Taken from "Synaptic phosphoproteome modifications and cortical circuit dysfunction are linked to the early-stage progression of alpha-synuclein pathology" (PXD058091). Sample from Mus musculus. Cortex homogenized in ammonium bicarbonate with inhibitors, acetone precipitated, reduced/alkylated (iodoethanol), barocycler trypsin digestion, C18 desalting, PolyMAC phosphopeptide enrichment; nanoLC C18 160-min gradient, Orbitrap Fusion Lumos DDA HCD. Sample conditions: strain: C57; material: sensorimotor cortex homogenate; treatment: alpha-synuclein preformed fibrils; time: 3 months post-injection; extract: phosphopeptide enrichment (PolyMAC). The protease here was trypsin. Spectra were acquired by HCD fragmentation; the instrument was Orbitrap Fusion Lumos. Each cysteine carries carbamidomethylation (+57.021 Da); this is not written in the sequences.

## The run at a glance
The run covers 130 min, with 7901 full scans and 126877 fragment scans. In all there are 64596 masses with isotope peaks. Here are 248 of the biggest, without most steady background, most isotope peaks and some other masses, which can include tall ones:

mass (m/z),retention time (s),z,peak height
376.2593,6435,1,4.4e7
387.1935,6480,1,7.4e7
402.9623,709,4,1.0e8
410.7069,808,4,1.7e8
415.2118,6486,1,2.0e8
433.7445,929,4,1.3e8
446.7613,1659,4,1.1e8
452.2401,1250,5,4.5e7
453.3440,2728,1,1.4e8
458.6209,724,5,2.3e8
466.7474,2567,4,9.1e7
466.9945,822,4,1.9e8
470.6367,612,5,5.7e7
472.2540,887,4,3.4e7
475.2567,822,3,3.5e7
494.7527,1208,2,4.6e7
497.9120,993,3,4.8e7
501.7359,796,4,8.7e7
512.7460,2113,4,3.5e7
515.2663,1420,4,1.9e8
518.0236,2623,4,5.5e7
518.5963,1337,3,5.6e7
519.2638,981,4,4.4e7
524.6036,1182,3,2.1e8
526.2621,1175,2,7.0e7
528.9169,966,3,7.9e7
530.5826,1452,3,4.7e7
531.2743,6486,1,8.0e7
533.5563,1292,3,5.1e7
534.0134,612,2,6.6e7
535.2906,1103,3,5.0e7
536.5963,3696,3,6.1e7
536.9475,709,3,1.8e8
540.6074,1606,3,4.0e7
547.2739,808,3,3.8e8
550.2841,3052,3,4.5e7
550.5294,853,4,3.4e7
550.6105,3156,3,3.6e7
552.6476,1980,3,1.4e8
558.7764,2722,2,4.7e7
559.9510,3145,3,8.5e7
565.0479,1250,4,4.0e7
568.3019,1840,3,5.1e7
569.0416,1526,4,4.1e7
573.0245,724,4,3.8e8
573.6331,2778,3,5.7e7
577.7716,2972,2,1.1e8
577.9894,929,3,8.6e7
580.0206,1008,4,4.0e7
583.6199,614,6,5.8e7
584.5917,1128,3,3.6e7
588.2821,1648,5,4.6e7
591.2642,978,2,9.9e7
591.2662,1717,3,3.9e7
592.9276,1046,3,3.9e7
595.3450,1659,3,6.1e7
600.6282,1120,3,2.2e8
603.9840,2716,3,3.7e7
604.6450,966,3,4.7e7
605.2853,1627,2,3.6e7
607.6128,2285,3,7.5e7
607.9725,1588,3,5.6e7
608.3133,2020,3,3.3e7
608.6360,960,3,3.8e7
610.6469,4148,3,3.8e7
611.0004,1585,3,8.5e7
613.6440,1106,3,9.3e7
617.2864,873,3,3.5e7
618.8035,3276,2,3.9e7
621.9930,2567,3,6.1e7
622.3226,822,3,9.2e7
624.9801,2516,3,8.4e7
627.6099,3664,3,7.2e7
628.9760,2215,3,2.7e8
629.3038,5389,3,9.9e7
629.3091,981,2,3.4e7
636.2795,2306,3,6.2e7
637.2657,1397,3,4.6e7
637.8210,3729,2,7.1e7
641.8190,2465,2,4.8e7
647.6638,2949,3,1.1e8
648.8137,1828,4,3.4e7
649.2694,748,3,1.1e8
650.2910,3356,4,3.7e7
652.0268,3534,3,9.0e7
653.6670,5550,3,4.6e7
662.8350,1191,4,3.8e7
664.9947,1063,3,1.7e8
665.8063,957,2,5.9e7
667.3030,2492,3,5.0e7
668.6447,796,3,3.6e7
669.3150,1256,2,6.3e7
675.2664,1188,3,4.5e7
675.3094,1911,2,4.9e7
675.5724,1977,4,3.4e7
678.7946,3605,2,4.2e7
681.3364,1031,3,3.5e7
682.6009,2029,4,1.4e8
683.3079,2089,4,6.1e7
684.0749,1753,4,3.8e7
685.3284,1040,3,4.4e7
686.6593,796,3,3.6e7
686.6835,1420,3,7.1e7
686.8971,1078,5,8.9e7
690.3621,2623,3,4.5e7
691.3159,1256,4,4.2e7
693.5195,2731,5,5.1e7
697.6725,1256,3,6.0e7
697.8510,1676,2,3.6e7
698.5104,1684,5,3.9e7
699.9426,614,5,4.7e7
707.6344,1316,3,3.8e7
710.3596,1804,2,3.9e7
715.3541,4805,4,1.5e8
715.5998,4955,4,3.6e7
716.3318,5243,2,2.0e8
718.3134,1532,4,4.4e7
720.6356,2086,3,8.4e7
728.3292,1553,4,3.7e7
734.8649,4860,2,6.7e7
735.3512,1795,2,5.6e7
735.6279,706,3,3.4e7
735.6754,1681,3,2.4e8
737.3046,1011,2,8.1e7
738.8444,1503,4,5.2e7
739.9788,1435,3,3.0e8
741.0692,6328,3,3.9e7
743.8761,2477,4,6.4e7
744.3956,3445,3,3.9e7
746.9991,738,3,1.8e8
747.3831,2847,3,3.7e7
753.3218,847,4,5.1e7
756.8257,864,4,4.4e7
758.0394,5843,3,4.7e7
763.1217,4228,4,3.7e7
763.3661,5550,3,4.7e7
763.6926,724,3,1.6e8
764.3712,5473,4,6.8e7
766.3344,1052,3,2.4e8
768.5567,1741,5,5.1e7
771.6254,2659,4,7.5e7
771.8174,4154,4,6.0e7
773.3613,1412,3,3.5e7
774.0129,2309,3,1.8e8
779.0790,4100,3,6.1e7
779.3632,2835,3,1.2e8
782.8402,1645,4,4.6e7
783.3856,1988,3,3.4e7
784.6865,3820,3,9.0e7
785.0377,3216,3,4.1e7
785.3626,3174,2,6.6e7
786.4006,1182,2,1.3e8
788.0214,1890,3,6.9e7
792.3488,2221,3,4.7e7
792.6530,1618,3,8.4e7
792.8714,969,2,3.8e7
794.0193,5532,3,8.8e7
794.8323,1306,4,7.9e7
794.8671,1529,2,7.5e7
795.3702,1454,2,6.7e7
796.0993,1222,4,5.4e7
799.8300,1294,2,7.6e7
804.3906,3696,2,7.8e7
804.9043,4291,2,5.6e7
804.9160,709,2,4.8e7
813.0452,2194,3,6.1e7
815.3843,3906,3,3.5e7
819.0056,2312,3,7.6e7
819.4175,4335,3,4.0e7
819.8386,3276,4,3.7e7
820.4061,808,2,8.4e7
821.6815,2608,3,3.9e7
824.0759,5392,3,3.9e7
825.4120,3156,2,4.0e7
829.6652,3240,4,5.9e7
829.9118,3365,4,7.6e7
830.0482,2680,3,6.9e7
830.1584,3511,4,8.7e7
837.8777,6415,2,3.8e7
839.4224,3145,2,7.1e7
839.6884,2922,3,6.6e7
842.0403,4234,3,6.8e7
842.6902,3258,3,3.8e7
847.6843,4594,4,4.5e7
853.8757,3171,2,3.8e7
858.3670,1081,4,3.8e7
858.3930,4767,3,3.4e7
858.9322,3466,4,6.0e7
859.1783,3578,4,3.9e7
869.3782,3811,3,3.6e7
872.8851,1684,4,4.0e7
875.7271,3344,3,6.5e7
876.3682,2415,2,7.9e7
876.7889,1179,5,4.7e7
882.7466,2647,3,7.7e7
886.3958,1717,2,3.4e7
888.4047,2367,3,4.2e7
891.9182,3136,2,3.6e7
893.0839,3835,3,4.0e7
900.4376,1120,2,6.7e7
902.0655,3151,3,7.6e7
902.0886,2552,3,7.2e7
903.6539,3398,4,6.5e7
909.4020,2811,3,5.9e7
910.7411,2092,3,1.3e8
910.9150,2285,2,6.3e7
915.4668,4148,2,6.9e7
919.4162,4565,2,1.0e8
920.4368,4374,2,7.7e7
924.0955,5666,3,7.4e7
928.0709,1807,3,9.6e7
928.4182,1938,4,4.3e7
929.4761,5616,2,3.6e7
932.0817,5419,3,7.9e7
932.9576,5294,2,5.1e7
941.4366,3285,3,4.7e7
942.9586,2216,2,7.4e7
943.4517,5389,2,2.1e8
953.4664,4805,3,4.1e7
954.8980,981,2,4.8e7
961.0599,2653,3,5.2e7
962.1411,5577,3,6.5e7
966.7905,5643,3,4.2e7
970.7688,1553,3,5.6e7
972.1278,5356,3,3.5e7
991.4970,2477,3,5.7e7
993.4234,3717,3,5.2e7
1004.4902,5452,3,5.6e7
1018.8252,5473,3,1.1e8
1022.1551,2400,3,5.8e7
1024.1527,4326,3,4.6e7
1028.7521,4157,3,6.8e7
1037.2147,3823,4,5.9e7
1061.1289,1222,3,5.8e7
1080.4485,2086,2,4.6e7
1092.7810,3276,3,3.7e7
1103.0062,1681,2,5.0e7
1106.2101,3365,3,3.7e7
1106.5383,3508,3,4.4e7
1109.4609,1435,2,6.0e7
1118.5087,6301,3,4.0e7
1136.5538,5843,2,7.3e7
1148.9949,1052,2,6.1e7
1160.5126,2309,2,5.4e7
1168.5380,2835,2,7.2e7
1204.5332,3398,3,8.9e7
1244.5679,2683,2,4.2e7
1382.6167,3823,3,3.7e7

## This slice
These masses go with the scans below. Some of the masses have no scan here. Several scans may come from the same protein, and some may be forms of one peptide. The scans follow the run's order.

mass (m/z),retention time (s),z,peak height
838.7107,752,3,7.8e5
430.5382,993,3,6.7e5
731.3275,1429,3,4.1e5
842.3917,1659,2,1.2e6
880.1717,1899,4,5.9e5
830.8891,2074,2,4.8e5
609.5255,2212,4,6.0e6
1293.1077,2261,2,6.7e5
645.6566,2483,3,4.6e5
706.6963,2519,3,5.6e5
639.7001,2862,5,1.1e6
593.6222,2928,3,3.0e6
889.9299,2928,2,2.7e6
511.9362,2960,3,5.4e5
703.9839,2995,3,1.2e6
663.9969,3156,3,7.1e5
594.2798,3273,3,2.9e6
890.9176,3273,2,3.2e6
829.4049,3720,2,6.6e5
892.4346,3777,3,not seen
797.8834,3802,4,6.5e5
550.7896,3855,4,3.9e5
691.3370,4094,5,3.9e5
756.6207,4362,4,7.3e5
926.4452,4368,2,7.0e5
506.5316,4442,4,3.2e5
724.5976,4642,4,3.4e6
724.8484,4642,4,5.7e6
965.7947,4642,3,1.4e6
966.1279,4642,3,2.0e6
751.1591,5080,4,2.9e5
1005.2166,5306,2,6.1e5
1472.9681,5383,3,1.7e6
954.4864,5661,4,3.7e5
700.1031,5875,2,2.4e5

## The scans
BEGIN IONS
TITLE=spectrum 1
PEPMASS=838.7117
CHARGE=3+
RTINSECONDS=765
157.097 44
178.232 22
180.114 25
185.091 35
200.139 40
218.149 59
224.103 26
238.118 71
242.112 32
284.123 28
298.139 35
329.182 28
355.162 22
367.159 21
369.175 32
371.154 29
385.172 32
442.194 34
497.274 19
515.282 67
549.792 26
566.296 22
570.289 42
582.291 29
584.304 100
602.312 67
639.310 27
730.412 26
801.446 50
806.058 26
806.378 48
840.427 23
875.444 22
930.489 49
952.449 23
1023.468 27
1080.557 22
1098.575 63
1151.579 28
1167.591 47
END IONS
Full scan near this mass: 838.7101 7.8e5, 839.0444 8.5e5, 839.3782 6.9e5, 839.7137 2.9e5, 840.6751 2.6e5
Fragment annotation: [(218.149, "y2"), (602.312, "y10^2"), (298.139, "b3"), (355.162, "b4"), (200.139, "y2-H2O"), (329.182, "y3-H2O")]
Peptide: APEGKWSCPHCEKEGVQWEAK as its M+1 isotope, 0.25; alternatively APEGKWSCPHCEKEGVQ[Deamidated]WEAK, 0.20
Deamidation and a 13C precursor both add about 1 Da.
Source protein: Chromodomain helicase DNA binding protein 3 (Chd3, B1AR17), if the peptide is right

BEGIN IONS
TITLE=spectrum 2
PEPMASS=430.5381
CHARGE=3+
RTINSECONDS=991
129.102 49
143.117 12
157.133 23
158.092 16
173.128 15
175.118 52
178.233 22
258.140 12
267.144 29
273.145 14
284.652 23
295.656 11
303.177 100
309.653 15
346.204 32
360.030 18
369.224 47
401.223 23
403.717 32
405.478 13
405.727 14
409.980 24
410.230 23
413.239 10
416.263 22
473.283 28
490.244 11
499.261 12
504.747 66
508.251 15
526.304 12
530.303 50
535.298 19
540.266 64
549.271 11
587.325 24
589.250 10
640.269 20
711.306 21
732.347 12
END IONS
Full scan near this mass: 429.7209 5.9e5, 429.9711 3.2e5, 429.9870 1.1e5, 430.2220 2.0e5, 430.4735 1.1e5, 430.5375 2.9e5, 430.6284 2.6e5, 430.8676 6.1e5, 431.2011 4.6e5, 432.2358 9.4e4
Fragment annotation: [(175.118, "y1"), (303.177, "y3"), (416.263, "y4"), (473.283, "y5"), (530.303, "y6"), (587.325, "y7"), (158.092, "y1-NH3"), (508.251, "b5-H3PO4"), (173.128, "a2")]
Peptide: TVHTS[Phospho]PGGGLGAR, 0.75; alternatively TVHT[Phospho]SPGGGLGAR, 0.20
These differ only in where the modification sits.
Source protein: Phospholipid phosphatase-related protein type 4 (Plppr4, Q7TME0)

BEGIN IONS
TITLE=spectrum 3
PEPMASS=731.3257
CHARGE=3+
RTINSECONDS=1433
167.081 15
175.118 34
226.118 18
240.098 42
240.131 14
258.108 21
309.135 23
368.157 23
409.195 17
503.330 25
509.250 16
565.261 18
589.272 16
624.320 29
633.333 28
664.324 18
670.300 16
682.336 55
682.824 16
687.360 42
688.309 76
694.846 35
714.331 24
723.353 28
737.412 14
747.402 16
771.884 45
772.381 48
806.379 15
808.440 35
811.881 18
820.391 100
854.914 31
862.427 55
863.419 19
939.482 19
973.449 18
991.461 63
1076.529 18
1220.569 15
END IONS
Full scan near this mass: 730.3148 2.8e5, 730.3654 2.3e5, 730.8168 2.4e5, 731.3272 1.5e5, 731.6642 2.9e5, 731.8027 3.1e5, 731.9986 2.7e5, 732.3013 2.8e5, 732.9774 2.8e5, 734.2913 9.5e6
Fragment annotation: [(175.118, "y1"), (624.320, "y5"), (737.412, "y6"), (808.440, "y7"), (939.482, "y8"), (1076.529, "y9"), (694.846, "y13^2"), (723.353, "y14^2"), (771.884, "y15^2"), (688.309, "y19^3"), (258.108, "b2"), (854.914, "y17-H3PO4^2"), (240.098, "b2-H2O"), (368.157, "b3-H2O"), (226.118, "internal-GPA"), (772.381, "y15^2 13C")]
Peptide: EQQPS[Phospho]PGPAGSHMAISHQPR, 0.99
Source protein: Isoform 2 of 1-phosphatidylinositol 4,5-bisphosphate phosphodiesterase eta-2 (Plch2, A2AP18-2) (or a close relative)

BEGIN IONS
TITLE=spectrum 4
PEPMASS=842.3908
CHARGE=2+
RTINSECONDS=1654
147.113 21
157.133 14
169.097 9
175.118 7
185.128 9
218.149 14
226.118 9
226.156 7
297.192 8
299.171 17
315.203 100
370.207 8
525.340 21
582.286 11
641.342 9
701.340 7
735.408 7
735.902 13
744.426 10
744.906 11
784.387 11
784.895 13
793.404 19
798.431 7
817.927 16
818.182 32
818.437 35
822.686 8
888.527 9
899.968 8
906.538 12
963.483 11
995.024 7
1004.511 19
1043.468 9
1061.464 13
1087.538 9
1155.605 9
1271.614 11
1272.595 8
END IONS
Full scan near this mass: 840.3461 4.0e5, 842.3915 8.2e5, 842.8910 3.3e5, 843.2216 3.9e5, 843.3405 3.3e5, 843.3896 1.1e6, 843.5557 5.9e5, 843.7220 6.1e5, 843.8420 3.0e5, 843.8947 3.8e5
Fragment annotation: [(147.113, "y1"), (218.149, "y2"), (315.203, "y3"), (525.340, "y5"), (1004.511, "y9"), (185.128, "b2"), (299.171, "b3"), (370.207, "b4"), (297.192, "y3-H2O"), (906.538, "y9-H3PO4"), (701.340, "y13-H3PO4^2"), (582.286, "b6-H3PO4"), (1061.464, "b10-H3PO4"), (157.133, "a2"), (793.404, "precursor-H3PO4^2"), (169.097, "internal-PA"), (226.156, "internal-PK")]
Peptide: ALNAET[Phospho]PKSS[Phospho]PLPAK, 0.85; alternatively ALNAET[Phospho]PKS[Phospho]SPLPAK, 0.10
These differ only in where the modification sits.
Source protein: 7SK snRNA methylphosphate capping enzyme (Mepce, Q8K3A9)

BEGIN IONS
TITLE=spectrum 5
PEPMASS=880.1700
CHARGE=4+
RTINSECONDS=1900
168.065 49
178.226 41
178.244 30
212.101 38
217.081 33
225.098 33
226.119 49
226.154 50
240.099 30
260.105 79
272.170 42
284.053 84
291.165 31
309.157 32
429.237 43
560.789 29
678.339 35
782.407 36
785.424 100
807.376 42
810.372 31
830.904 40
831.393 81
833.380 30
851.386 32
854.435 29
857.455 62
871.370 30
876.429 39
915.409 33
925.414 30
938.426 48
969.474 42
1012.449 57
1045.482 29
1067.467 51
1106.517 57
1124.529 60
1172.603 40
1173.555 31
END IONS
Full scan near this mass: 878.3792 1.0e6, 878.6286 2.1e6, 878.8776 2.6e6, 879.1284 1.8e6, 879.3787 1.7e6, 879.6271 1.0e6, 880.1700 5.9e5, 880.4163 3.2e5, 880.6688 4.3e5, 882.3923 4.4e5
Fragment annotation: [(785.424, "y7"), (1067.467, "y9"), (226.154, "b2"), (857.455, "b9"), (429.237, "b9^2"), (1172.603, "b12"), (854.435, "y8-H3PO4"), (969.474, "y9-H3PO4"), (1106.517, "y10-H3PO4"), (1124.529, "y22-H3PO4^2")]
Peptide: KPHSAPPAAVDTPNTGQGSSQTALHDS[Phospho]PSNQIAR, 0.60
Source protein: Family with sequence similarity 124, member A (Fam124a, D3Z5V4), if the peptide is right

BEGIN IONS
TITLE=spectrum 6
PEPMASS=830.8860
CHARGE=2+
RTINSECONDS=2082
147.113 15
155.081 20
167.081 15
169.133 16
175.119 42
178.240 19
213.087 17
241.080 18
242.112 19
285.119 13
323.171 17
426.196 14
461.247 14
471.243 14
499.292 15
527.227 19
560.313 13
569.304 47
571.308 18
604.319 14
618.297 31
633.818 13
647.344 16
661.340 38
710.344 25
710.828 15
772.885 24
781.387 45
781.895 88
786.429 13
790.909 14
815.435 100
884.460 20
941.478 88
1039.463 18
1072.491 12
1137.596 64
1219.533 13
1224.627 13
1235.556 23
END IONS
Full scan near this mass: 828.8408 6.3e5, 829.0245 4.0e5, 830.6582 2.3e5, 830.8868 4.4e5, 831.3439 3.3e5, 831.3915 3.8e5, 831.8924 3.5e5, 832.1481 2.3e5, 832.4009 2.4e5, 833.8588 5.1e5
Fragment annotation: [(175.119, "y1"), (461.247, "y4"), (560.313, "y5"), (647.344, "y6"), (815.435, "y8"), (1039.463, "y10"), (1235.556, "y12"), (618.297, "y12^2"), (710.344, "y14^2"), (155.081, "b2"), (242.112, "b3"), (426.196, "b5"), (884.460, "y9-H3PO4"), (941.478, "y10-H3PO4"), (471.243, "y10-H3PO4^2"), (1137.596, "y12-H3PO4"), (569.304, "y12-H3PO4^2"), (1224.627, "y13-H3PO4"), (661.340, "b8-H2O"), (781.895, "precursor-H3PO4^2")]
Peptide: GPSPSPVGS[Phospho]PASVAQSR, 0.99
Source protein: AT-rich interactive domain-containing protein 1A (Arid1a, A2BH40)

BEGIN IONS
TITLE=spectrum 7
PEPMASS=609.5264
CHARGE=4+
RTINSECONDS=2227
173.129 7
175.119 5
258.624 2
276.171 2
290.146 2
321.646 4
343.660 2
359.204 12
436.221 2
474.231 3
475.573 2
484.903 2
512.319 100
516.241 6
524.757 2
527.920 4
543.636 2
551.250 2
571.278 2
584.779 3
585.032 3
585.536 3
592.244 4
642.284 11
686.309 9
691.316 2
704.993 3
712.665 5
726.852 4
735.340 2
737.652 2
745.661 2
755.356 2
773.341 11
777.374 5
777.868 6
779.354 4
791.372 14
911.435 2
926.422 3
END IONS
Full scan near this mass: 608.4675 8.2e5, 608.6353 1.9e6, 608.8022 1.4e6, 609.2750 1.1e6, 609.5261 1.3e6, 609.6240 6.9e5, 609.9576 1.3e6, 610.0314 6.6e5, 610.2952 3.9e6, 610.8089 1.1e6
Fragment annotation: [(175.119, "y1"), (290.146, "y2"), (516.241, "y4"), (258.624, "y4^2"), (726.852, "b12^2"), (484.903, "b12^3"), (791.372, "b13^2"), (527.920, "b13^3"), (642.284, "y6-H3PO4"), (321.646, "y6-H3PO4^2"), (173.129, "a2"), (584.779, "precursor-H3PO4^4"), (585.032, "precursor-H3PO4^4 13C")]
Peptide: SLHRPFDDREAQELGS[Phospho]PEDR as its M+1 isotope, 0.90
Source protein: Rho guanine nucleotide exchange factor 2 (Arhgef2, Q60875)
Probably co-isolated: SGKYDLDFKSPDDPSR [z=3] - y3 359.204, b4 436.221, y4 474.231, b5 551.250, y6 686.309, y7 773.341, b7 779.354, b8 926.422

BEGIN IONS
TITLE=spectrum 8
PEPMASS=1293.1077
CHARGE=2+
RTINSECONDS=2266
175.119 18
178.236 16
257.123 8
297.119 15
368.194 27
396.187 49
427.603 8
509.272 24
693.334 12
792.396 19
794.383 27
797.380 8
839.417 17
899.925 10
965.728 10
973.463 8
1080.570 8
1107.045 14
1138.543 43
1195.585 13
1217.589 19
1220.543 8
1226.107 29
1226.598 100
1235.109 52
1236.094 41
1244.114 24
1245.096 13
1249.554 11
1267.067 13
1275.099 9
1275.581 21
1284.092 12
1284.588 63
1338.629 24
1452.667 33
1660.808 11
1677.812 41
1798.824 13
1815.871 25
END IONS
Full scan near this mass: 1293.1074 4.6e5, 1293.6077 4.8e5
Fragment annotation: [(175.119, "y1"), (693.334, "y6"), (794.383, "y7"), (1138.543, "y11"), (1338.629, "y13"), (1452.667, "y14"), (1677.812, "y16"), (839.417, "y16^2"), (257.123, "b2"), (1660.808, "y16-NH3"), (1220.543, "y23-NH3^2"), (297.119, "b3-NH3"), (396.187, "b4-NH3"), (509.272, "b5-NH3"), (1244.114, "precursor-H3PO4^2"), (1284.092, "precursor-H2O^2"), (1284.588, "precursor-NH3^2")]
Peptide: QQGVLQSS[Phospho]PKNAEGSTVTCTGSIR, 0.80; alternatively QQGVLQS[Phospho]SPKNAEGSTVTCTGSIR, 0.05
These differ only in where the modification sits.
Source protein: Phospholipid phosphatase-related protein type 4 (Plppr4, Q7TME0)

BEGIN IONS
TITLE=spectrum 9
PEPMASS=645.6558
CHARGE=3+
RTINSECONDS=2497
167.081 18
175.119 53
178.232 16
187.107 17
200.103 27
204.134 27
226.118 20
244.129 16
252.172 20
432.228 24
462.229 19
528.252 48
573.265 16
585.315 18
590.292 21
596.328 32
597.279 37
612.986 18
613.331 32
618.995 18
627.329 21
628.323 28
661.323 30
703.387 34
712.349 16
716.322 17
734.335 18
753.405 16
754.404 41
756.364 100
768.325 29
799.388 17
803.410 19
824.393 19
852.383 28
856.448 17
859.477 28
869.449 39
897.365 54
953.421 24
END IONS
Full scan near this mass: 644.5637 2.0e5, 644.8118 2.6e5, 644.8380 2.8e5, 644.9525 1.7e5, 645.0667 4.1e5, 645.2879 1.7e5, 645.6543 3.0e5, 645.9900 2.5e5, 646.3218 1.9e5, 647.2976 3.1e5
Fragment annotation: [(204.134, "y2"), (432.228, "y4"), (852.383, "y7"), (953.421, "y8"), (528.252, "b5"), (627.329, "b6"), (756.364, "b7"), (869.449, "b8"), (187.107, "y2-NH3"), (754.404, "y7-H3PO4"), (703.387, "b13-H3PO4^2")]
Peptide: RANADVEIITPRS[Phospho]PMGK, 0.99
Source protein: Phospholipid phosphatase-related protein type 4 (Plppr4, Q7TME0)

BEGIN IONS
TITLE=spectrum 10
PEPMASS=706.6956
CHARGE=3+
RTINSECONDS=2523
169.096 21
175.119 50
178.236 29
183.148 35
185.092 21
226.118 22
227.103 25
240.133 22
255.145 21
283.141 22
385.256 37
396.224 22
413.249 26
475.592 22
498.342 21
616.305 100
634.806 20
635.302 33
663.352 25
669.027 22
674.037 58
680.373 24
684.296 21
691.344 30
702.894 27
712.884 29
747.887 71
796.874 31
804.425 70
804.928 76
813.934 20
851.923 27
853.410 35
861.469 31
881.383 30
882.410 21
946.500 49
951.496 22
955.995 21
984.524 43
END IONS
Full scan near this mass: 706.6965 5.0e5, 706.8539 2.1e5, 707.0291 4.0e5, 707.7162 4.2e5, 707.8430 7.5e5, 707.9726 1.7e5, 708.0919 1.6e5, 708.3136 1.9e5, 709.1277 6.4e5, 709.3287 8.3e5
Fragment annotation: [(175.119, "y1"), (616.305, "y5"), (796.874, "y13^2"), (853.410, "y14^2"), (413.249, "b4"), (634.806, "y11-H3PO4^2"), (691.344, "y12-H3PO4^2"), (747.887, "y13-H3PO4^2"), (804.425, "y14-H3PO4^2"), (946.500, "y17-H3PO4^2"), (169.096, "b2-NH3"), (283.141, "b3-NH3"), (396.224, "b4-NH3"), (702.894, "b13-H3PO4^2"), (385.256, "a4"), (674.037, "precursor-H3PO4^3"), (227.103, "internal-PE"), (804.928, "y14-H3PO4^2 13C")]
Peptide: KGNIILIPERSNS[Phospho]PENTR, 0.80; alternatively KGNIILIPERS[Phospho]NSPENTR, 0.10
These differ only in where the modification sits.
Source protein: Phospholipid phosphatase-related protein type 4 (Plppr4, Q7TME0)

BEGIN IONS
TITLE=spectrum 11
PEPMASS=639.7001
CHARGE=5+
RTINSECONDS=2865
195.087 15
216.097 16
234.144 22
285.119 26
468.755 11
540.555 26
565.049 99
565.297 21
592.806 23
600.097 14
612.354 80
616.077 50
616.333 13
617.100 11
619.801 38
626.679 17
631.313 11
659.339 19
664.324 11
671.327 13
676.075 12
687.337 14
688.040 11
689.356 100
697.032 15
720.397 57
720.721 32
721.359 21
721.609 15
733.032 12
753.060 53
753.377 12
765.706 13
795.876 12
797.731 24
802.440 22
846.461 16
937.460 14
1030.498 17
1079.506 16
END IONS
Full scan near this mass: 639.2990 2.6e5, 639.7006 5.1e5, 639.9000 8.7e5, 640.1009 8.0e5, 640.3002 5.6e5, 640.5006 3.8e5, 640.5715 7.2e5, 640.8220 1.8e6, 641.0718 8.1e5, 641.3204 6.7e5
Fragment annotation: [(234.144, "y2"), (689.356, "y7"), (802.440, "y8"), (937.460, "y17^2"), (1030.498, "y18^2"), (687.337, "y18^3"), (733.032, "y19^3"), (797.731, "y21^3"), (216.097, "b2"), (285.119, "b3-H3PO4"), (1079.506, "b19-H3PO4^2")]
Peptide: TNS[Phospho]IGHNPPHWGAERPFYNHLGGNQVSK, 0.85
Source protein: Adenylate cyclase type 5 (Adcy5, P84309)

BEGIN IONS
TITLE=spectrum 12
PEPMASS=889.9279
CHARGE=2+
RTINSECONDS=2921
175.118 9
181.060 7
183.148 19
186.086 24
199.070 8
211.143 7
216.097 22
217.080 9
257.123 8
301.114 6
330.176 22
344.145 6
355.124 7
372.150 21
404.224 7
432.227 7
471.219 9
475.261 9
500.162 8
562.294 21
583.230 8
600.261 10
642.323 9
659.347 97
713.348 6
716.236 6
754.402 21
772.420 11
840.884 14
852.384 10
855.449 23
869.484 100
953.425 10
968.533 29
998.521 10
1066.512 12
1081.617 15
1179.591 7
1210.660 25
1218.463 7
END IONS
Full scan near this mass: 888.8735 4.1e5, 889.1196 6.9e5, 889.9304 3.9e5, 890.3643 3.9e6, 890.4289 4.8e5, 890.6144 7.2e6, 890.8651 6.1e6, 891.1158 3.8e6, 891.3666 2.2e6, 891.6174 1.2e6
Compared with scan 9, the neutral mass is about 156.10 Da lighter. The peaks in common include scan 9's y4, y7 and y8. Shifted by that mass: scan 9's b5 to 372.150 (b4 here), b6 to 471.219 (b5 here), b7 to 600.261 (b6 here), b8 to 713.348 (b7 here).
Fragment annotation: [(432.227, "y4"), (852.384, "y7"), (953.425, "y8"), (1066.512, "y9"), (1179.591, "y10"), (186.086, "b2"), (257.123, "b3"), (372.150, "b4"), (471.219, "b5"), (600.261, "b6"), (713.348, "b7"), (754.402, "y7-H3PO4"), (855.449, "y8-H3PO4"), (968.533, "y9-H3PO4"), (1081.617, "y10-H3PO4"), (1210.660, "y11-H3PO4"), (355.124, "b4-NH3"), (583.230, "b6-NH3"), (301.114, "internal-NAD"), (344.145, "internal-DVE")]
Peptide: ANADVEIITPRS[Phospho]PMGK, 0.98
Source protein: Phospholipid phosphatase-related protein type 4 (Plppr4, Q7TME0)

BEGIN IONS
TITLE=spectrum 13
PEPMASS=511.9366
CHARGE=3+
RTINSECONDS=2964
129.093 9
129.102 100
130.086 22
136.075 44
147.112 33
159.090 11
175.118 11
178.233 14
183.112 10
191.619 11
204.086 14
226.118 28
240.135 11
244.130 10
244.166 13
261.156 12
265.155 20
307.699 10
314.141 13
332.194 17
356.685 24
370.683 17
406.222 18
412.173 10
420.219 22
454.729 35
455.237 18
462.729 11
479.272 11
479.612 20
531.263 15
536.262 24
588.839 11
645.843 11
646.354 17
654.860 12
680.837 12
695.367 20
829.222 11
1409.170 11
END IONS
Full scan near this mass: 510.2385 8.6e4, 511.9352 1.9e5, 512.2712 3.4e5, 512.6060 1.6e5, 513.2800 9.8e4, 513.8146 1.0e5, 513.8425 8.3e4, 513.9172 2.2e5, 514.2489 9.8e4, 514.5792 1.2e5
Fragment annotation: [(147.112, "y1"), (261.156, "y2"), (332.194, "y3"), (695.367, "y6"), (314.141, "b4^2"), (370.683, "b5^2"), (420.219, "b6^2"), (129.102, "y1-H2O"), (130.086, "y1-NH3"), (244.130, "y2-NH3"), (680.837, "y11-NH3^2"), (191.619, "b3-H3PO4^2"), (265.155, "b4-H3PO4^2"), (454.729, "b7-H2O^2"), (536.262, "b8-H2O^2"), (479.272, "precursor-H3PO4^3"), (136.075, "Imm-Y")]
Peptide: RRS[Phospho]FLVSYIANK, 0.98
Source protein: Glutamine--tRNA ligase (Qars1, Q8BML9)

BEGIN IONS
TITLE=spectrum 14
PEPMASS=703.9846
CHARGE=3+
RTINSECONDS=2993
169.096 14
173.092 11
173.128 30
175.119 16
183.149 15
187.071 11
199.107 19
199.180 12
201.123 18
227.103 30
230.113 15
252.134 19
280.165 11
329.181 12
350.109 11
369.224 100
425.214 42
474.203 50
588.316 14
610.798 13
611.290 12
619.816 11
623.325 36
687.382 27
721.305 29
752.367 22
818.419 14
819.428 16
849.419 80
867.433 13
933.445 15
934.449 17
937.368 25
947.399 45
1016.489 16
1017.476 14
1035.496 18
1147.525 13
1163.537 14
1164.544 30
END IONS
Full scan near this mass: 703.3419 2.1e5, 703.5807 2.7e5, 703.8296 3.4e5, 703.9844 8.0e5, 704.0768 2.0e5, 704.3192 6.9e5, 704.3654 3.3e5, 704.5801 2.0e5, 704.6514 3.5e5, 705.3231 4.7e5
Fragment annotation: [(175.119, "y1"), (369.224, "y3"), (721.305, "y6"), (947.399, "y8"), (474.203, "y8^2"), (588.316, "b5"), (687.382, "b6"), (818.419, "b7"), (933.445, "b8"), (1163.537, "b10"), (623.325, "y6-H3PO4"), (752.367, "y7-H3PO4"), (849.419, "y8-H3PO4"), (425.214, "y8-H3PO4^2"), (1016.489, "b9-H2O"), (1017.476, "b9-NH3"), (173.128, "internal-SL-CO"), (187.071, "internal-EG"), (199.107, "internal-EP-CO"), (201.123, "internal-SL"), (227.103, "internal-EP"), (329.181, "internal-SLQ"), (934.449, "b8 13C")]
Peptide: KMSLQVMDTEPEGQS[Phospho]PPR, 0.99
Source protein: Phospholipid phosphatase-related protein type 4 (Plppr4, Q7TME0)

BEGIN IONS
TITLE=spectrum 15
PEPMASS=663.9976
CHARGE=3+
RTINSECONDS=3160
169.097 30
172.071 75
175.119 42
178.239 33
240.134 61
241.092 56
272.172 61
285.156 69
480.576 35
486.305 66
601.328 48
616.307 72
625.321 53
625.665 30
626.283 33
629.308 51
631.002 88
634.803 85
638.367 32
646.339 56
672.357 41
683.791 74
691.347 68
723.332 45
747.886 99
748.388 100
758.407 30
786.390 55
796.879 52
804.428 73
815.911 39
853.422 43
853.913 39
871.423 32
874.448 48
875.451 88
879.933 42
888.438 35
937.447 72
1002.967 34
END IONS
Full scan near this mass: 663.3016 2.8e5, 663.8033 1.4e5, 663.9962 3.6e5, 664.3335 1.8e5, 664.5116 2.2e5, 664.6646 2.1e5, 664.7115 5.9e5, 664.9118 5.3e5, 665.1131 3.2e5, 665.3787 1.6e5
Fragment annotation: [(175.119, "y1"), (616.307, "y5"), (683.791, "y11^2"), (796.879, "y13^2"), (853.422, "y14^2"), (172.071, "b2"), (285.156, "b3"), (634.803, "y11-H3PO4^2"), (691.347, "y12-H3PO4^2"), (747.886, "y13-H3PO4^2"), (804.428, "y14-H3PO4^2"), (748.388, "y13-H3PO4^2 13C")]
Peptide: GNIILIPERSNS[Phospho]PENTR, 0.80; alternatively GNIILIPERS[Phospho]NSPENTR, 0.10
These differ only in where the modification sits.
Source protein: Phospholipid phosphatase-related protein type 4 (Plppr4, Q7TME0)

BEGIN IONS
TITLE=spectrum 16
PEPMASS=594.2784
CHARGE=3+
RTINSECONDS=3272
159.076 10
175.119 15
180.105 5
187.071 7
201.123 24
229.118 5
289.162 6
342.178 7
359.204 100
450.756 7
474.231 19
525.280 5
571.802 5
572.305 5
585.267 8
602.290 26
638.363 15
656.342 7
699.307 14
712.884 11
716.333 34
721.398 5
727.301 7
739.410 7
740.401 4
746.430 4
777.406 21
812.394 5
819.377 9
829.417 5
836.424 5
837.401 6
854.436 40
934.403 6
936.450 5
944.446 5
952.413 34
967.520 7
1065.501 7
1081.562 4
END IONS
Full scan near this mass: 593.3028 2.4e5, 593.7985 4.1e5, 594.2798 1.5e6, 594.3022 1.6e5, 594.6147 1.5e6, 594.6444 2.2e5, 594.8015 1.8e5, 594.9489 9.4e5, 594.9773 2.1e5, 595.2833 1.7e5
Fragment annotation: [(175.119, "y1"), (359.204, "y3"), (180.105, "y3^2"), (474.231, "y4"), (602.290, "y5"), (716.333, "y6"), (829.417, "y7"), (944.446, "y8"), (187.071, "b2"), (952.413, "b8"), (1065.501, "b9"), (342.178, "y3-NH3"), (585.267, "y5-NH3"), (699.307, "y6-NH3"), (812.394, "y7-NH3"), (525.280, "b5-H3PO4"), (638.363, "b6-H3PO4"), (739.410, "b7-H3PO4"), (819.377, "b7-H2O"), (854.436, "b8-H3PO4"), (934.403, "b8-H2O"), (967.520, "b9-H3PO4"), (1081.562, "b10-H3PO4"), (159.076, "a2"), (201.123, "internal-DL-CO"), (229.118, "internal-DL")]
Peptide: DALRS[Phospho]LTDLNQDPSR, 0.99
Source protein: Phospholipid phosphatase-related protein type 4 (Plppr4, Q7TME0)

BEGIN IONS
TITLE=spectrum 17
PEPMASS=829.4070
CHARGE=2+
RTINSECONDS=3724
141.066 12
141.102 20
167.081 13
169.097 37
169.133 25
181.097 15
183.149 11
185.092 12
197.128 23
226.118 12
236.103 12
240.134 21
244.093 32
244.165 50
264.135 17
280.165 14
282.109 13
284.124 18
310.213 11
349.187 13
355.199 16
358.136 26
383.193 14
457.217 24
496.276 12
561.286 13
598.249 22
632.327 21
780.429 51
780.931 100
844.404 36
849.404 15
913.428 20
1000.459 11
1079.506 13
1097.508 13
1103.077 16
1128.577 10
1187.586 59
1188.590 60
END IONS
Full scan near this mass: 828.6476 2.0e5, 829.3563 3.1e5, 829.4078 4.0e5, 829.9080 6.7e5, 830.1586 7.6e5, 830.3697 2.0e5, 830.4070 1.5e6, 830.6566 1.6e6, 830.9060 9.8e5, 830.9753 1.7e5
Fragment annotation: [(849.404, "y7"), (1187.586, "y10"), (244.093, "b2"), (358.136, "b3"), (1188.590, "y10 13C")]
Peptide: DQNLPQILEESRSE, 0.90
Source protein: Contactin-associated protein 1 (Cntnap1, O54991)

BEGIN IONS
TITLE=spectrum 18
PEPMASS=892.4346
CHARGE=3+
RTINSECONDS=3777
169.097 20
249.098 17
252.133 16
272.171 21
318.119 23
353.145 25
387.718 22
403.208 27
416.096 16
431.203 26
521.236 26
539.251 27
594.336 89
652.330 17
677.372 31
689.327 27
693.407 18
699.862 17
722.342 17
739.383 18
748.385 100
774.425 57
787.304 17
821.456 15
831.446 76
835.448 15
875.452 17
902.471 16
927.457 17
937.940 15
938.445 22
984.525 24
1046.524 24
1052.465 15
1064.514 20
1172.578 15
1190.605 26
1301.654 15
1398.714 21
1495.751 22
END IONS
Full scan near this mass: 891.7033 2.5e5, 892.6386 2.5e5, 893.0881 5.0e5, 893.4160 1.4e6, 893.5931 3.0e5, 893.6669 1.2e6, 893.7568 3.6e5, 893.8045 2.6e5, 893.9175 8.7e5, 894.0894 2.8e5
Fragment annotation: [(1301.654, "y11")]
Peptide: AVAAAAAATAM[Oxidation]SAAGGGGASAARSIS[Phospho]RFR as its M+1 isotope, 0.15; alternatively AVAAAAAATAM[Oxidation]SAAGGGGASAARS[Phospho]ISRFR as its M+1 isotope, 0.15; alternatively AVAAAAAATAM[Oxidation]SAAGGGGAS[Phospho]AARSISRFR as its M+1 isotope, 0.10; alternatively AVAAAAAATAM[Oxidation]S[Phospho]AAGGGGASAARSISRFR as its M+1 isotope, 0.10
These differ only in where the modification sits.
Source protein: ADP-ribosylhydrolase ARH3 (Adprs, Q8CG72), if the peptide is right

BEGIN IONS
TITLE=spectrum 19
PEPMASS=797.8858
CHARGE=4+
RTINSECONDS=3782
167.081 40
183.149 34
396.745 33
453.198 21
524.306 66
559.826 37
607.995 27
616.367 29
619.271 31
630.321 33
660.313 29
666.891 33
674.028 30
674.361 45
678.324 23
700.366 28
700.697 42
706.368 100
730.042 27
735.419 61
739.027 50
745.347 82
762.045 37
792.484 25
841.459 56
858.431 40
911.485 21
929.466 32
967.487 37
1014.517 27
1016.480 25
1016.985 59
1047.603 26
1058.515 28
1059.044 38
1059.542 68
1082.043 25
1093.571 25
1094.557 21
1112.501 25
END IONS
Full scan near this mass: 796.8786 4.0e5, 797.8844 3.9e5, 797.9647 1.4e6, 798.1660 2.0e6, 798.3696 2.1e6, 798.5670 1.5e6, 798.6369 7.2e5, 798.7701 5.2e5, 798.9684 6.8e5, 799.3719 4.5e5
Fragment annotation: [(630.321, "y6"), (745.347, "y7"), (858.431, "y8"), (929.466, "y9"), (1058.515, "y10"), (1016.480, "b17^2"), (967.487, "b17-H3PO4^2"), (1016.985, "b17^2 13C")]
Peptide: FLVHRYS[Phospho]VLQQHAEADGVEALDSTSHAK, 0.50; alternatively FLVHRY[Phospho]SVLQQHAEADGVEALDSTSHAK, 0.10
These differ only in where the modification sits.
Source protein: Sortilin (Sort1, Q6PHU5), if the peptide is right

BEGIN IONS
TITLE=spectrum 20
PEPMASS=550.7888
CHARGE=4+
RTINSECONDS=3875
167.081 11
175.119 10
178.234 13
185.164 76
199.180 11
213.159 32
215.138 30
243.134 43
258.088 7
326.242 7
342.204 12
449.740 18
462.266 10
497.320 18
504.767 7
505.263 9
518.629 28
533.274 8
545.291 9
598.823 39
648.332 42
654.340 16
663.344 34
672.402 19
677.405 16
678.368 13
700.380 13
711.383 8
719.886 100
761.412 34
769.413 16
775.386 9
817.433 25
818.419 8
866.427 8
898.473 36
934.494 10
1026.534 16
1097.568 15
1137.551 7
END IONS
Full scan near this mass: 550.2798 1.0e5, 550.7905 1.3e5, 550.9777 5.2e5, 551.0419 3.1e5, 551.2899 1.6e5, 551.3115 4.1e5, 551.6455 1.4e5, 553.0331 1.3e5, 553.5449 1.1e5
Fragment annotation: [(497.320, "y4"), (775.386, "y6"), (866.427, "y14^2"), (243.134, "b2"), (677.405, "y6-H3PO4"), (934.494, "y8-H3PO4"), (598.823, "y10-H3PO4^2"), (817.433, "y14-H3PO4^2"), (215.138, "a2"), (700.380, "internal-PSRPYV")]
Peptide: IELLPSRPYVPCPT[Phospho]PPRK, 0.90
Source protein: AT-rich interactive domain-containing protein 1A (Arid1a, A2BH40)
Probably co-isolated: LVLEVAQHLGESTVR [z=3] - y1 175.119, b2 213.159, b3 326.242, y4 462.266, y6 648.332, y7 761.412, y8 898.473, y9 1026.534, y10 1097.568

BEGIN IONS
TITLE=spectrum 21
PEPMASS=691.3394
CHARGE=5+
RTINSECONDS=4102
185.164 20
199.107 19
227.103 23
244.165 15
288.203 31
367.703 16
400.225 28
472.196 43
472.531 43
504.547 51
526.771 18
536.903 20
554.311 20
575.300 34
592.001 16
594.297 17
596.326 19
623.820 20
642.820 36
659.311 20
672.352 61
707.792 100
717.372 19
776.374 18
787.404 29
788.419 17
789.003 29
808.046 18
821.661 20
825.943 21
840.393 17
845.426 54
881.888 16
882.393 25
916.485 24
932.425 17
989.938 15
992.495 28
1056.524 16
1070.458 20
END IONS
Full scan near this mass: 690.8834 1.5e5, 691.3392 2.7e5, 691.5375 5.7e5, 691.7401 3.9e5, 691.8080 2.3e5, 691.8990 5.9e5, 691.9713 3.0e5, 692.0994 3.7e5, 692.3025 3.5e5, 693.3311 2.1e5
Fragment annotation: [(288.203, "y2"), (526.771, "y9^2"), (575.300, "y10^2"), (623.820, "y11^2"), (672.352, "y12^2"), (825.943, "y15^2"), (707.792, "b11^2"), (472.196, "b11^3"), (504.547, "b12^3"), (536.903, "b13^3"), (989.938, "b17-H2O^2"), (472.531, "b11^3 13C")]
Peptide: DRHS[Phospho]PPSCHLFPPPPPPLPPPPPPDKDDIR, 0.80; alternatively DRHSPPS[Phospho]CHLFPPPPPPLPPPPPPDKDDIR, 0.10
These differ only in where the modification sits.
Source protein: Chromodomain helicase DNA binding protein 3 (Chd3, B1AR17)

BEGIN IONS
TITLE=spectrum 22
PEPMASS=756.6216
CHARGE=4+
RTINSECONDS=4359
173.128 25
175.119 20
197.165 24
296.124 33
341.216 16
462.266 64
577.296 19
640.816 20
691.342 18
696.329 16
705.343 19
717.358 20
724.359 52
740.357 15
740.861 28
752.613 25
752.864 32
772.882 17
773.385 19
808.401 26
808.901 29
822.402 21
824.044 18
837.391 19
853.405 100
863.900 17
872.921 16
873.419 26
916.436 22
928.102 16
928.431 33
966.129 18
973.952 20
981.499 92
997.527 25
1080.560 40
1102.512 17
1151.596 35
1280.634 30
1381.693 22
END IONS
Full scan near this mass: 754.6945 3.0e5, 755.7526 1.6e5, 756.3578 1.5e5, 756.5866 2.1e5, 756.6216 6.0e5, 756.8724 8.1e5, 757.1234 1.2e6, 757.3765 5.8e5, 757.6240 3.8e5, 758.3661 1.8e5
Fragment annotation: [(175.119, "y1"), (462.266, "y4"), (577.296, "y5"), (724.359, "y6"), (853.405, "y7"), (981.499, "y8"), (1080.560, "y9"), (1151.596, "y10"), (1280.634, "y11"), (1381.693, "y12"), (772.882, "y13^2"), (808.401, "y14^2"), (872.921, "y15^2"), (916.436, "y16^2"), (928.102, "y24^3"), (740.357, "b13^2"), (696.329, "b12-NH3^2"), (863.900, "b15-NH3^2"), (773.385, "y13^2 13C"), (808.901, "y14^2 13C"), (873.419, "y15^2 13C"), (928.431, "y24^3 13C")]
Peptide: KLLEAHEEQNSEAYTEAVKEFDSISR, 0.99
Source protein: Beta-soluble NSF attachment protein (Napb, P28663)

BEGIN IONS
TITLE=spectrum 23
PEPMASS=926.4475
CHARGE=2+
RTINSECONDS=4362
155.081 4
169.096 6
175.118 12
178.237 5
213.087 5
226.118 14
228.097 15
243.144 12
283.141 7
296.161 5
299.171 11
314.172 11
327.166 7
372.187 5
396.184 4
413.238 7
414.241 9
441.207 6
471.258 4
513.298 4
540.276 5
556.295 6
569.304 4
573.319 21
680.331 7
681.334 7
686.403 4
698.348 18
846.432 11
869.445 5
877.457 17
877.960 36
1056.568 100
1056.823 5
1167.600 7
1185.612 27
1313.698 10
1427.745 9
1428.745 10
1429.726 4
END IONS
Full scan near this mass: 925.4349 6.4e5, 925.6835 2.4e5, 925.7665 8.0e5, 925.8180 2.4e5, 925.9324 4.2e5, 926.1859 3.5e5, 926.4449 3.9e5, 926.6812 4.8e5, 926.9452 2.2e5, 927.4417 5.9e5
Fragment annotation: [(175.118, "y1"), (573.319, "y5"), (686.403, "y6"), (846.432, "y7"), (1056.568, "y9"), (1185.612, "y10"), (1313.698, "y11"), (1427.745, "y12"), (556.295, "y5-NH3"), (1167.600, "y10-H2O"), (228.097, "b3-H3PO4"), (327.166, "b4-H3PO4"), (441.207, "b5-H3PO4"), (569.304, "b6-H3PO4"), (698.348, "b7-H3PO4"), (877.457, "precursor-H3PO4^2"), (155.081, "internal-PG"), (243.144, "internal-NK"), (372.187, "internal-NKE"), (471.258, "internal-VNKE"), (1428.745, "y12 13C")]
Peptide: S[Phospho]ASVNKEPICLPGIMR, 0.55; alternatively SAS[Phospho]VNKEPICLPGIMR, 0.45
These differ only in where the modification sits.
Source protein: LIM domain only 7 (Lmo7, A0AAQ4VMW3)

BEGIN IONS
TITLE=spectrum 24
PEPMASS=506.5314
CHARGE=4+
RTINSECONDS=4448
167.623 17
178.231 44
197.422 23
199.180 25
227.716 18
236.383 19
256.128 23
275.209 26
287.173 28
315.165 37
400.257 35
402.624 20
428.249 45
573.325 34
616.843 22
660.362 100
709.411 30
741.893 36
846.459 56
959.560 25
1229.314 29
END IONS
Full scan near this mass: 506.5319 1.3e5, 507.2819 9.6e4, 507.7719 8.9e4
Fragment annotation: [(275.209, "y2"), (709.411, "y6"), (846.459, "y7"), (959.560, "y8"), (573.325, "y10^2"), (616.843, "y11^2"), (660.362, "y12^2"), (741.893, "y13^2"), (428.249, "b5"), (199.180, "a2"), (400.257, "a5"), (315.165, "internal-LGSG")]
Peptide: ILGSGIYSSSVLHGMVFKK, 0.99
Source protein: T-complex protein 1 subunit theta (Cct8, P42932)

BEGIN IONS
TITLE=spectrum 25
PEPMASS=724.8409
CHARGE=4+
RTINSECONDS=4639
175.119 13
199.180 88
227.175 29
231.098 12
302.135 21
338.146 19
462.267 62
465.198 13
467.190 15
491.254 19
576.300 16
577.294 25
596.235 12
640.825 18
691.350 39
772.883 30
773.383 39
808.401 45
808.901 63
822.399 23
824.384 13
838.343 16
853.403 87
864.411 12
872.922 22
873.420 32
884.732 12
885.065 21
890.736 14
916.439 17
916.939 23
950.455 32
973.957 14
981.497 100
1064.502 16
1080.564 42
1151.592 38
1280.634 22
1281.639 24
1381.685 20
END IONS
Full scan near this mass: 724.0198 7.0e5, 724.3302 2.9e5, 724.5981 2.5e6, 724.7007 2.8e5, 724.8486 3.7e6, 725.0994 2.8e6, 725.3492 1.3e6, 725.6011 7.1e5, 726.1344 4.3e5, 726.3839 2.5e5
Against scan 22, the neutral mass is about 127.12 Da lighter. The peaks in common include that scan's y9, y10, y11, y12, y13^2, y14^2, y15^2 and y16^2.
Fragment annotation: [(175.119, "y1"), (462.267, "y4"), (577.294, "y5"), (853.403, "y7"), (981.497, "y8"), (491.254, "y8^2"), (1080.564, "y9"), (1151.592, "y10"), (576.300, "y10^2"), (1280.634, "y11"), (640.825, "y11^2"), (1381.685, "y12"), (691.350, "y12^2"), (772.883, "y13^2"), (808.401, "y14^2"), (872.922, "y15^2"), (916.439, "y16^2"), (973.957, "y17^2"), (890.736, "y23^3"), (227.175, "b2"), (822.399, "b7"), (950.455, "b8"), (864.411, "y15-NH3^2"), (199.180, "a2"), (231.098, "internal-TE"), (302.135, "internal-TEA"), (338.146, "internal-EAH"), (465.198, "internal-EAYT"), (467.190, "internal-EAHE"), (773.383, "y13^2 13C"), (808.901, "y14^2 13C"), (873.420, "y15^2 13C"), (916.939, "y16^2 13C"), (1281.639, "y11 13C")]
Peptide: LLEAHEEQN[Deamidated]SEAYTEAVKEFDSISR, 0.70; alternatively LLEAHEEQNSEAYTEAVKEFDSISR as its M+1 isotope, 0.20
Deamidation and a 13C precursor both add about 1 Da.
Source protein: Beta-soluble NSF attachment protein (Napb, P28663)

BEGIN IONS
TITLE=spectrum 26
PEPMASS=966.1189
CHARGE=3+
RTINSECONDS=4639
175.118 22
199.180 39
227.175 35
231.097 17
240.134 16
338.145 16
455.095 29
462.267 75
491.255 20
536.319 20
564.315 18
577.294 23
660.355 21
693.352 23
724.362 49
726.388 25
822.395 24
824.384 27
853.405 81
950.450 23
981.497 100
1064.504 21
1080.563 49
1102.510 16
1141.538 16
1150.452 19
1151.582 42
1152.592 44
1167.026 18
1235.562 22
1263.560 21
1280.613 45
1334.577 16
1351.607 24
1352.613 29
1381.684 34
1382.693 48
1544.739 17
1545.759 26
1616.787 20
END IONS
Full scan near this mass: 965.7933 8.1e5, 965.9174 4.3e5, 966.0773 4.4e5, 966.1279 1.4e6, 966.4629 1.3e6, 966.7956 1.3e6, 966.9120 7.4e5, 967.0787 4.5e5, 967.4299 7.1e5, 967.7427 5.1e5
Fragment annotation: nothing assigned
Peptide: no reliable match

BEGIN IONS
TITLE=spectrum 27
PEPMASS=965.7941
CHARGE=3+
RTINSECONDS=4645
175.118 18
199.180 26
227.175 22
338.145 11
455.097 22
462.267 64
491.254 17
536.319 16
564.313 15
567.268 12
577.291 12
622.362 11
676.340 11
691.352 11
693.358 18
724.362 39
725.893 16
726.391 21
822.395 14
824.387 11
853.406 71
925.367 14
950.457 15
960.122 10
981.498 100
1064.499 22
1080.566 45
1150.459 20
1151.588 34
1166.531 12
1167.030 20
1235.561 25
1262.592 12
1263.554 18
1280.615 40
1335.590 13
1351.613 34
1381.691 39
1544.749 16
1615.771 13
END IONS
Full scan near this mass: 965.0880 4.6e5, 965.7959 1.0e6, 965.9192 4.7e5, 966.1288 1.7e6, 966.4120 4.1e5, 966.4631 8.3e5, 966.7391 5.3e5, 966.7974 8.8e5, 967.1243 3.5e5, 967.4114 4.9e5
Against scan 22, the neutral mass is about 128.10 Da lighter. The peaks in common include scan 22's y4, y5, y6, y7, y8, y9, y10 and y12.
Fragment annotation: [(175.118, "y1"), (462.267, "y4"), (577.291, "y5"), (724.362, "y6"), (853.406, "y7"), (981.498, "y8"), (491.254, "y8^2"), (1080.566, "y9"), (1151.588, "y10"), (1381.691, "y12"), (691.352, "y12^2"), (1544.749, "y13"), (1615.771, "y14"), (1166.531, "y20^2"), (227.175, "b2"), (564.313, "b5"), (693.358, "b6"), (822.395, "b7"), (950.457, "b8"), (1064.499, "b9"), (1351.613, "b12"), (567.268, "b10-H2O^2"), (1263.554, "b11-NH3"), (199.180, "a2"), (536.319, "a5"), (960.122, "precursor-NH3^3"), (338.145, "internal-EAH"), (1167.030, "y20^2 13C")]
Peptide: LLEAHEEQNSEAYTEAVKEFDSISR, 0.99
Source protein: Beta-soluble NSF attachment protein (Napb, P28663)

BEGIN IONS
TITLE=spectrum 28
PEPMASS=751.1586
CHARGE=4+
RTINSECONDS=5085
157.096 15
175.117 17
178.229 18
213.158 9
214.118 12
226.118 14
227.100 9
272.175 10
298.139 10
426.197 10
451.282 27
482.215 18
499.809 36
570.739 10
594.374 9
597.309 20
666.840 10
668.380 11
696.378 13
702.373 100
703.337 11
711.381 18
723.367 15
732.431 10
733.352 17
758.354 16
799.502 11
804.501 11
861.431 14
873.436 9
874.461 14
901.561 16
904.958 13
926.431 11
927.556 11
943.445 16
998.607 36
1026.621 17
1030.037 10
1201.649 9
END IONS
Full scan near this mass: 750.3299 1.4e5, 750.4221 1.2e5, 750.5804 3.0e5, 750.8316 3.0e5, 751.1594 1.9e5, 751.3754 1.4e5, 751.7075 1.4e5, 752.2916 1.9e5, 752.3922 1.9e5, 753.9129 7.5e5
Fragment annotation: [(175.117, "y1"), (272.175, "y2"), (594.374, "y5"), (804.501, "y7"), (901.561, "y8"), (451.282, "y8^2"), (998.607, "y9"), (499.809, "y9^2"), (943.445, "b18-H2O^2")]
Peptide: S[Phospho]PGLLSPTFRPGIPSSQTVPPPLPKPPR as its M+1 isotope, 0.35; alternatively SPGLLS[Phospho]PTFRPGIPSSQTVPPPLPKPPR as its M+1 isotope, 0.15
These differ only in where the modification sits.
Source protein: Phosphatidylinositol 4,5-bisphosphate 5-phosphatase A (Inpp5j, P59644), if the peptide is right

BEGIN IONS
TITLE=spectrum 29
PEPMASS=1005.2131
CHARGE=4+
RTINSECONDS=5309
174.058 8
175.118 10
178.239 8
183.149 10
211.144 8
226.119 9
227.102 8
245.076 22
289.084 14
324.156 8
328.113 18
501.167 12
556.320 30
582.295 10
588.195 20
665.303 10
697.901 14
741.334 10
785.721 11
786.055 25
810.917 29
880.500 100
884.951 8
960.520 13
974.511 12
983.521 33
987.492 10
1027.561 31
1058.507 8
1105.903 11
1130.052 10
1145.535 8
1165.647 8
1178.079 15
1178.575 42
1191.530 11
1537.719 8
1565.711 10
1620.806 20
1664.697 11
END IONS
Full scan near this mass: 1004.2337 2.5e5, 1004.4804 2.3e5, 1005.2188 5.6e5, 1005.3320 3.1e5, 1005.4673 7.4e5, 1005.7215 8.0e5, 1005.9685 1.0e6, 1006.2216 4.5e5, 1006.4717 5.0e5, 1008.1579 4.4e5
Fragment annotation: [(175.118, "y1"), (556.320, "y6"), (880.500, "y9"), (1027.561, "y10"), (1620.806, "y17"), (810.917, "y17^2"), (1178.079, "y23^2"), (785.721, "y23^3"), (174.058, "b1"), (289.084, "b2"), (501.167, "b4-H2O"), (588.195, "b5-H3PO4"), (1565.711, "b14-H3PO4"), (183.149, "internal-PL-CO"), (211.144, "internal-PL"), (226.119, "internal-QP"), (227.102, "internal-PE"), (245.076, "internal-DE"), (324.156, "internal-PPE"), (582.295, "internal-PERAQ"), (786.055, "y23^3 13C")]
Peptide: [Acetyl]-MDETS[Phospho]PLVSPERAQPPEYTFPSGSGAHFPQVPGGAVR, 0.45; alternatively [Acetyl]-MDETSPLVS[Phospho]PERAQPPEYTFPSGSGAHFPQVPGGAVR, 0.25; alternatively [Acetyl]-MDET[Phospho]SPLVSPERAQPPEYTFPSGSGAHFPQVPGGAVR, 0.15
These differ only in where the modification sits.
Source protein: Phosphatidylinositol 4-kinase type 2-alpha (Pi4k2a, Q2TBE6)

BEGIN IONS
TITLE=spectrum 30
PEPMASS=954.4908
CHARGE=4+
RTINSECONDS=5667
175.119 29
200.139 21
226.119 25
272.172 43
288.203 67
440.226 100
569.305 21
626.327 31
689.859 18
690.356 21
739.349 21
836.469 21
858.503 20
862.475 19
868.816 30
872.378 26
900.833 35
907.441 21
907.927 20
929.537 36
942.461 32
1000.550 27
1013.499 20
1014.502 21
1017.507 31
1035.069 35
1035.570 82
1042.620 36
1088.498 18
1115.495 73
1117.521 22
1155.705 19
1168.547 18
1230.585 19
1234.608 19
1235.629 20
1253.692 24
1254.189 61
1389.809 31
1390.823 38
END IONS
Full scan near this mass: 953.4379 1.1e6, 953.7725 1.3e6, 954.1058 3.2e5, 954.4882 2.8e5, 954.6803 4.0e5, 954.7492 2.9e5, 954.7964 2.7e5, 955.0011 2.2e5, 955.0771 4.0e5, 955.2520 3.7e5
Fragment annotation: [(175.119, "y1"), (288.203, "y2"), (858.503, "y8"), (929.537, "y9"), (1042.620, "y10"), (1155.705, "y11"), (1389.809, "y13"), (1035.069, "y22^2"), (1253.692, "y27^2"), (900.833, "y29^3"), (1115.495, "b11"), (440.226, "b4-H3PO4"), (872.378, "b8-H2O"), (1017.507, "b11-H3PO4"), (226.119, "internal-PGA"), (1035.570, "y22^2 13C"), (1254.189, "y27^2 13C"), (1390.823, "y13 13C")]
Peptide: REAT[Phospho]PPGTPGAPPPPATAPGPGGATAAPHLLAASILADLR, 0.75; alternatively REATPPGT[Phospho]PGAPPPPATAPGPGGATAAPHLLAASILADLR, 0.15
These differ only in where the modification sits.
Source protein: Krueppel-like factor 16 (Klf16, P58334)

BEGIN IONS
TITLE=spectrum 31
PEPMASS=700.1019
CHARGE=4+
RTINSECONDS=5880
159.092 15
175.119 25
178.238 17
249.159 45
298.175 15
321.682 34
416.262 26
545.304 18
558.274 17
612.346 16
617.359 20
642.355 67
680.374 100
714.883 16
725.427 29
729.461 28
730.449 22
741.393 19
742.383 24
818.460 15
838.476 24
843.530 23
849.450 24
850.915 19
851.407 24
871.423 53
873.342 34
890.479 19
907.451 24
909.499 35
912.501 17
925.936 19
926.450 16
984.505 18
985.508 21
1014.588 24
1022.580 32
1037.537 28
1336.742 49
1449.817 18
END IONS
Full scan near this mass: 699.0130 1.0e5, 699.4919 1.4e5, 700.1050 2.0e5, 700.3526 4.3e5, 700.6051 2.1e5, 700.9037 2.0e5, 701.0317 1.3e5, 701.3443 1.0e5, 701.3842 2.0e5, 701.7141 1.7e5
Fragment annotation: [(175.119, "y1"), (416.262, "y4"), (545.304, "y5"), (642.355, "y6"), (321.682, "y6^2"), (890.479, "y8"), (1037.537, "y9"), (680.374, "y12^2"), (850.915, "y15^2"), (907.451, "y16^2"), (298.175, "b3"), (742.383, "b7"), (871.423, "b8"), (984.505, "b9"), (714.883, "y13-H3PO4^2"), (985.508, "b9 13C")]
Peptide: TPVVMVDEILSSS[Phospho]PPKFTFPEAGLR, 0.95
Source protein: Sodium/potassium/calcium exchanger 4 (Slc24a4, Q8CGQ8)

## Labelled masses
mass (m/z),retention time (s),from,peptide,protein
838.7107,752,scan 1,APEGKWSCPHCEKEGVQWEAK as its M+1 isotope (only a guess),"Chd3, if the peptide is right"
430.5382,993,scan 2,TVHTS[Phospho]PGGGLGAR (site uncertain),Plppr4
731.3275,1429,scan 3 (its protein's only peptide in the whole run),EQQPS[Phospho]PGPAGSHMAISHQPR,Plch2 (or a close relative) (rests on one peptide)
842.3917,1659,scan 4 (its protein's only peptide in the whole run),ALNAET[Phospho]PKSS[Phospho]PLPAK (site uncertain),Mepce (rests on one peptide)
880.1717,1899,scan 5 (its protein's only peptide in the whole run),KPHSAPPAAVDTPNTGQGSSQTALHDS[Phospho]PSNQIAR (uncertain),"Fam124a, if the peptide is right (rests on one peptide)"
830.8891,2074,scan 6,GPSPSPVGS[Phospho]PASVAQSR,Arid1a
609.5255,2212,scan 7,SLHRPFDDREAQELGS[Phospho]PEDR as its M+1 isotope,Arhgef2
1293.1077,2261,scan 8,QQGVLQSS[Phospho]PKNAEGSTVTCTGSIR (site uncertain),Plppr4
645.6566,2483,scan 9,RANADVEIITPRS[Phospho]PMGK,Plppr4
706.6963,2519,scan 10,KGNIILIPERSNS[Phospho]PENTR (site uncertain),Plppr4
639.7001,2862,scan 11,TNS[Phospho]IGHNPPHWGAERPFYNHLGGNQVSK,Adcy5
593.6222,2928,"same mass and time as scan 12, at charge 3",ANADVEIITPRS[Phospho]PMGK,Plppr4
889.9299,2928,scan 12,ANADVEIITPRS[Phospho]PMGK,Plppr4
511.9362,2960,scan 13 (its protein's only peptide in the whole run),RRS[Phospho]FLVSYIANK,Qars1 (rests on one peptide)
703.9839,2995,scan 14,KMSLQVMDTEPEGQS[Phospho]PPR,Plppr4
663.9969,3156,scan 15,GNIILIPERSNS[Phospho]PENTR (site uncertain),Plppr4
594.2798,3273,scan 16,DALRS[Phospho]LTDLNQDPSR,Plppr4
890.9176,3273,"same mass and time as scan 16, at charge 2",DALRS[Phospho]LTDLNQDPSR,Plppr4
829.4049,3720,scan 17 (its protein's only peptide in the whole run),DQNLPQILEESRSE,Cntnap1 (rests on one peptide)
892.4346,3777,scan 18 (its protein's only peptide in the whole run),AVAAAAAATAM[Oxidation]SAAGGGGASAARSIS[Phospho]RFR as its M+1 isotope (only a guess),"Adprs, if the peptide is right (rests on one peptide)"
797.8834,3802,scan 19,FLVHRYS[Phospho]VLQQHAEADGVEALDSTSHAK (only a guess),"Sort1, if the peptide is right"
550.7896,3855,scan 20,IELLPSRPYVPCPT[Phospho]PPRK,Arid1a
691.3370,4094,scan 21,DRHS[Phospho]PPSCHLFPPPPPPLPPPPPPDKDDIR (site uncertain),Chd3
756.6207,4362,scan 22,KLLEAHEEQNSEAYTEAVKEFDSISR,Napb
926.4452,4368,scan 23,S[Phospho]ASVNKEPICLPGIMR (site uncertain),Lmo7
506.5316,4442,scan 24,ILGSGIYSSSVLHGMVFKK,Cct8
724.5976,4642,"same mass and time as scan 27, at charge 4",LLEAHEEQNSEAYTEAVKEFDSISR,Napb
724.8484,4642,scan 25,LLEAHEEQN[Deamidated]SEAYTEAVKEFDSISR (uncertain),Napb
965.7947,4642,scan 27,LLEAHEEQNSEAYTEAVKEFDSISR,Napb
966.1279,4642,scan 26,no label,-
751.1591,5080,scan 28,S[Phospho]PGLLSPTFRPGIPSSQTVPPPLPKPPR as its M+1 isotope (only a guess),"Inpp5j, if the peptide is right"
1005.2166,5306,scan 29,[Acetyl]-MDETS[Phospho]PLVSPERAQPPEYTFPSGSGAHFPQVPGGAVR (site uncertain),Pi4k2a
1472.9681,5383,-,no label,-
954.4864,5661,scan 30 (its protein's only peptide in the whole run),REAT[Phospho]PPGTPGAPPPPATAPGPGGATAAPHLLAASILADLR (site uncertain),Klf16 (rests on one peptide)
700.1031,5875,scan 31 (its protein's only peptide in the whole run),TPVVMVDEILSSS[Phospho]PPKFTFPEAGLR,Slc24a4 (rests on one peptide)

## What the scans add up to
- Scans 2, 8, 9, 10, 12, 14, 15 and 16: 8 peptides of Phospholipid phosphatase-related protein type 4 (Plppr4, Q7TME0). These scans cover residues 33-45, 343-357, 392-408, 460-477, 587-610 and 734-751 of its 766 residues.
- Scans 6 and 20: 2 peptides of AT-rich interactive domain-containing protein 1A (Arid1a, A2BH40). These scans cover residues 695-711 and 1861-1878 of its 2283 residues.
- Scans 22, 25 and 27: 2 peptides of Beta-soluble NSF attachment protein (Napb, P28663). These scans cover residues 246-271 of its 298 residues.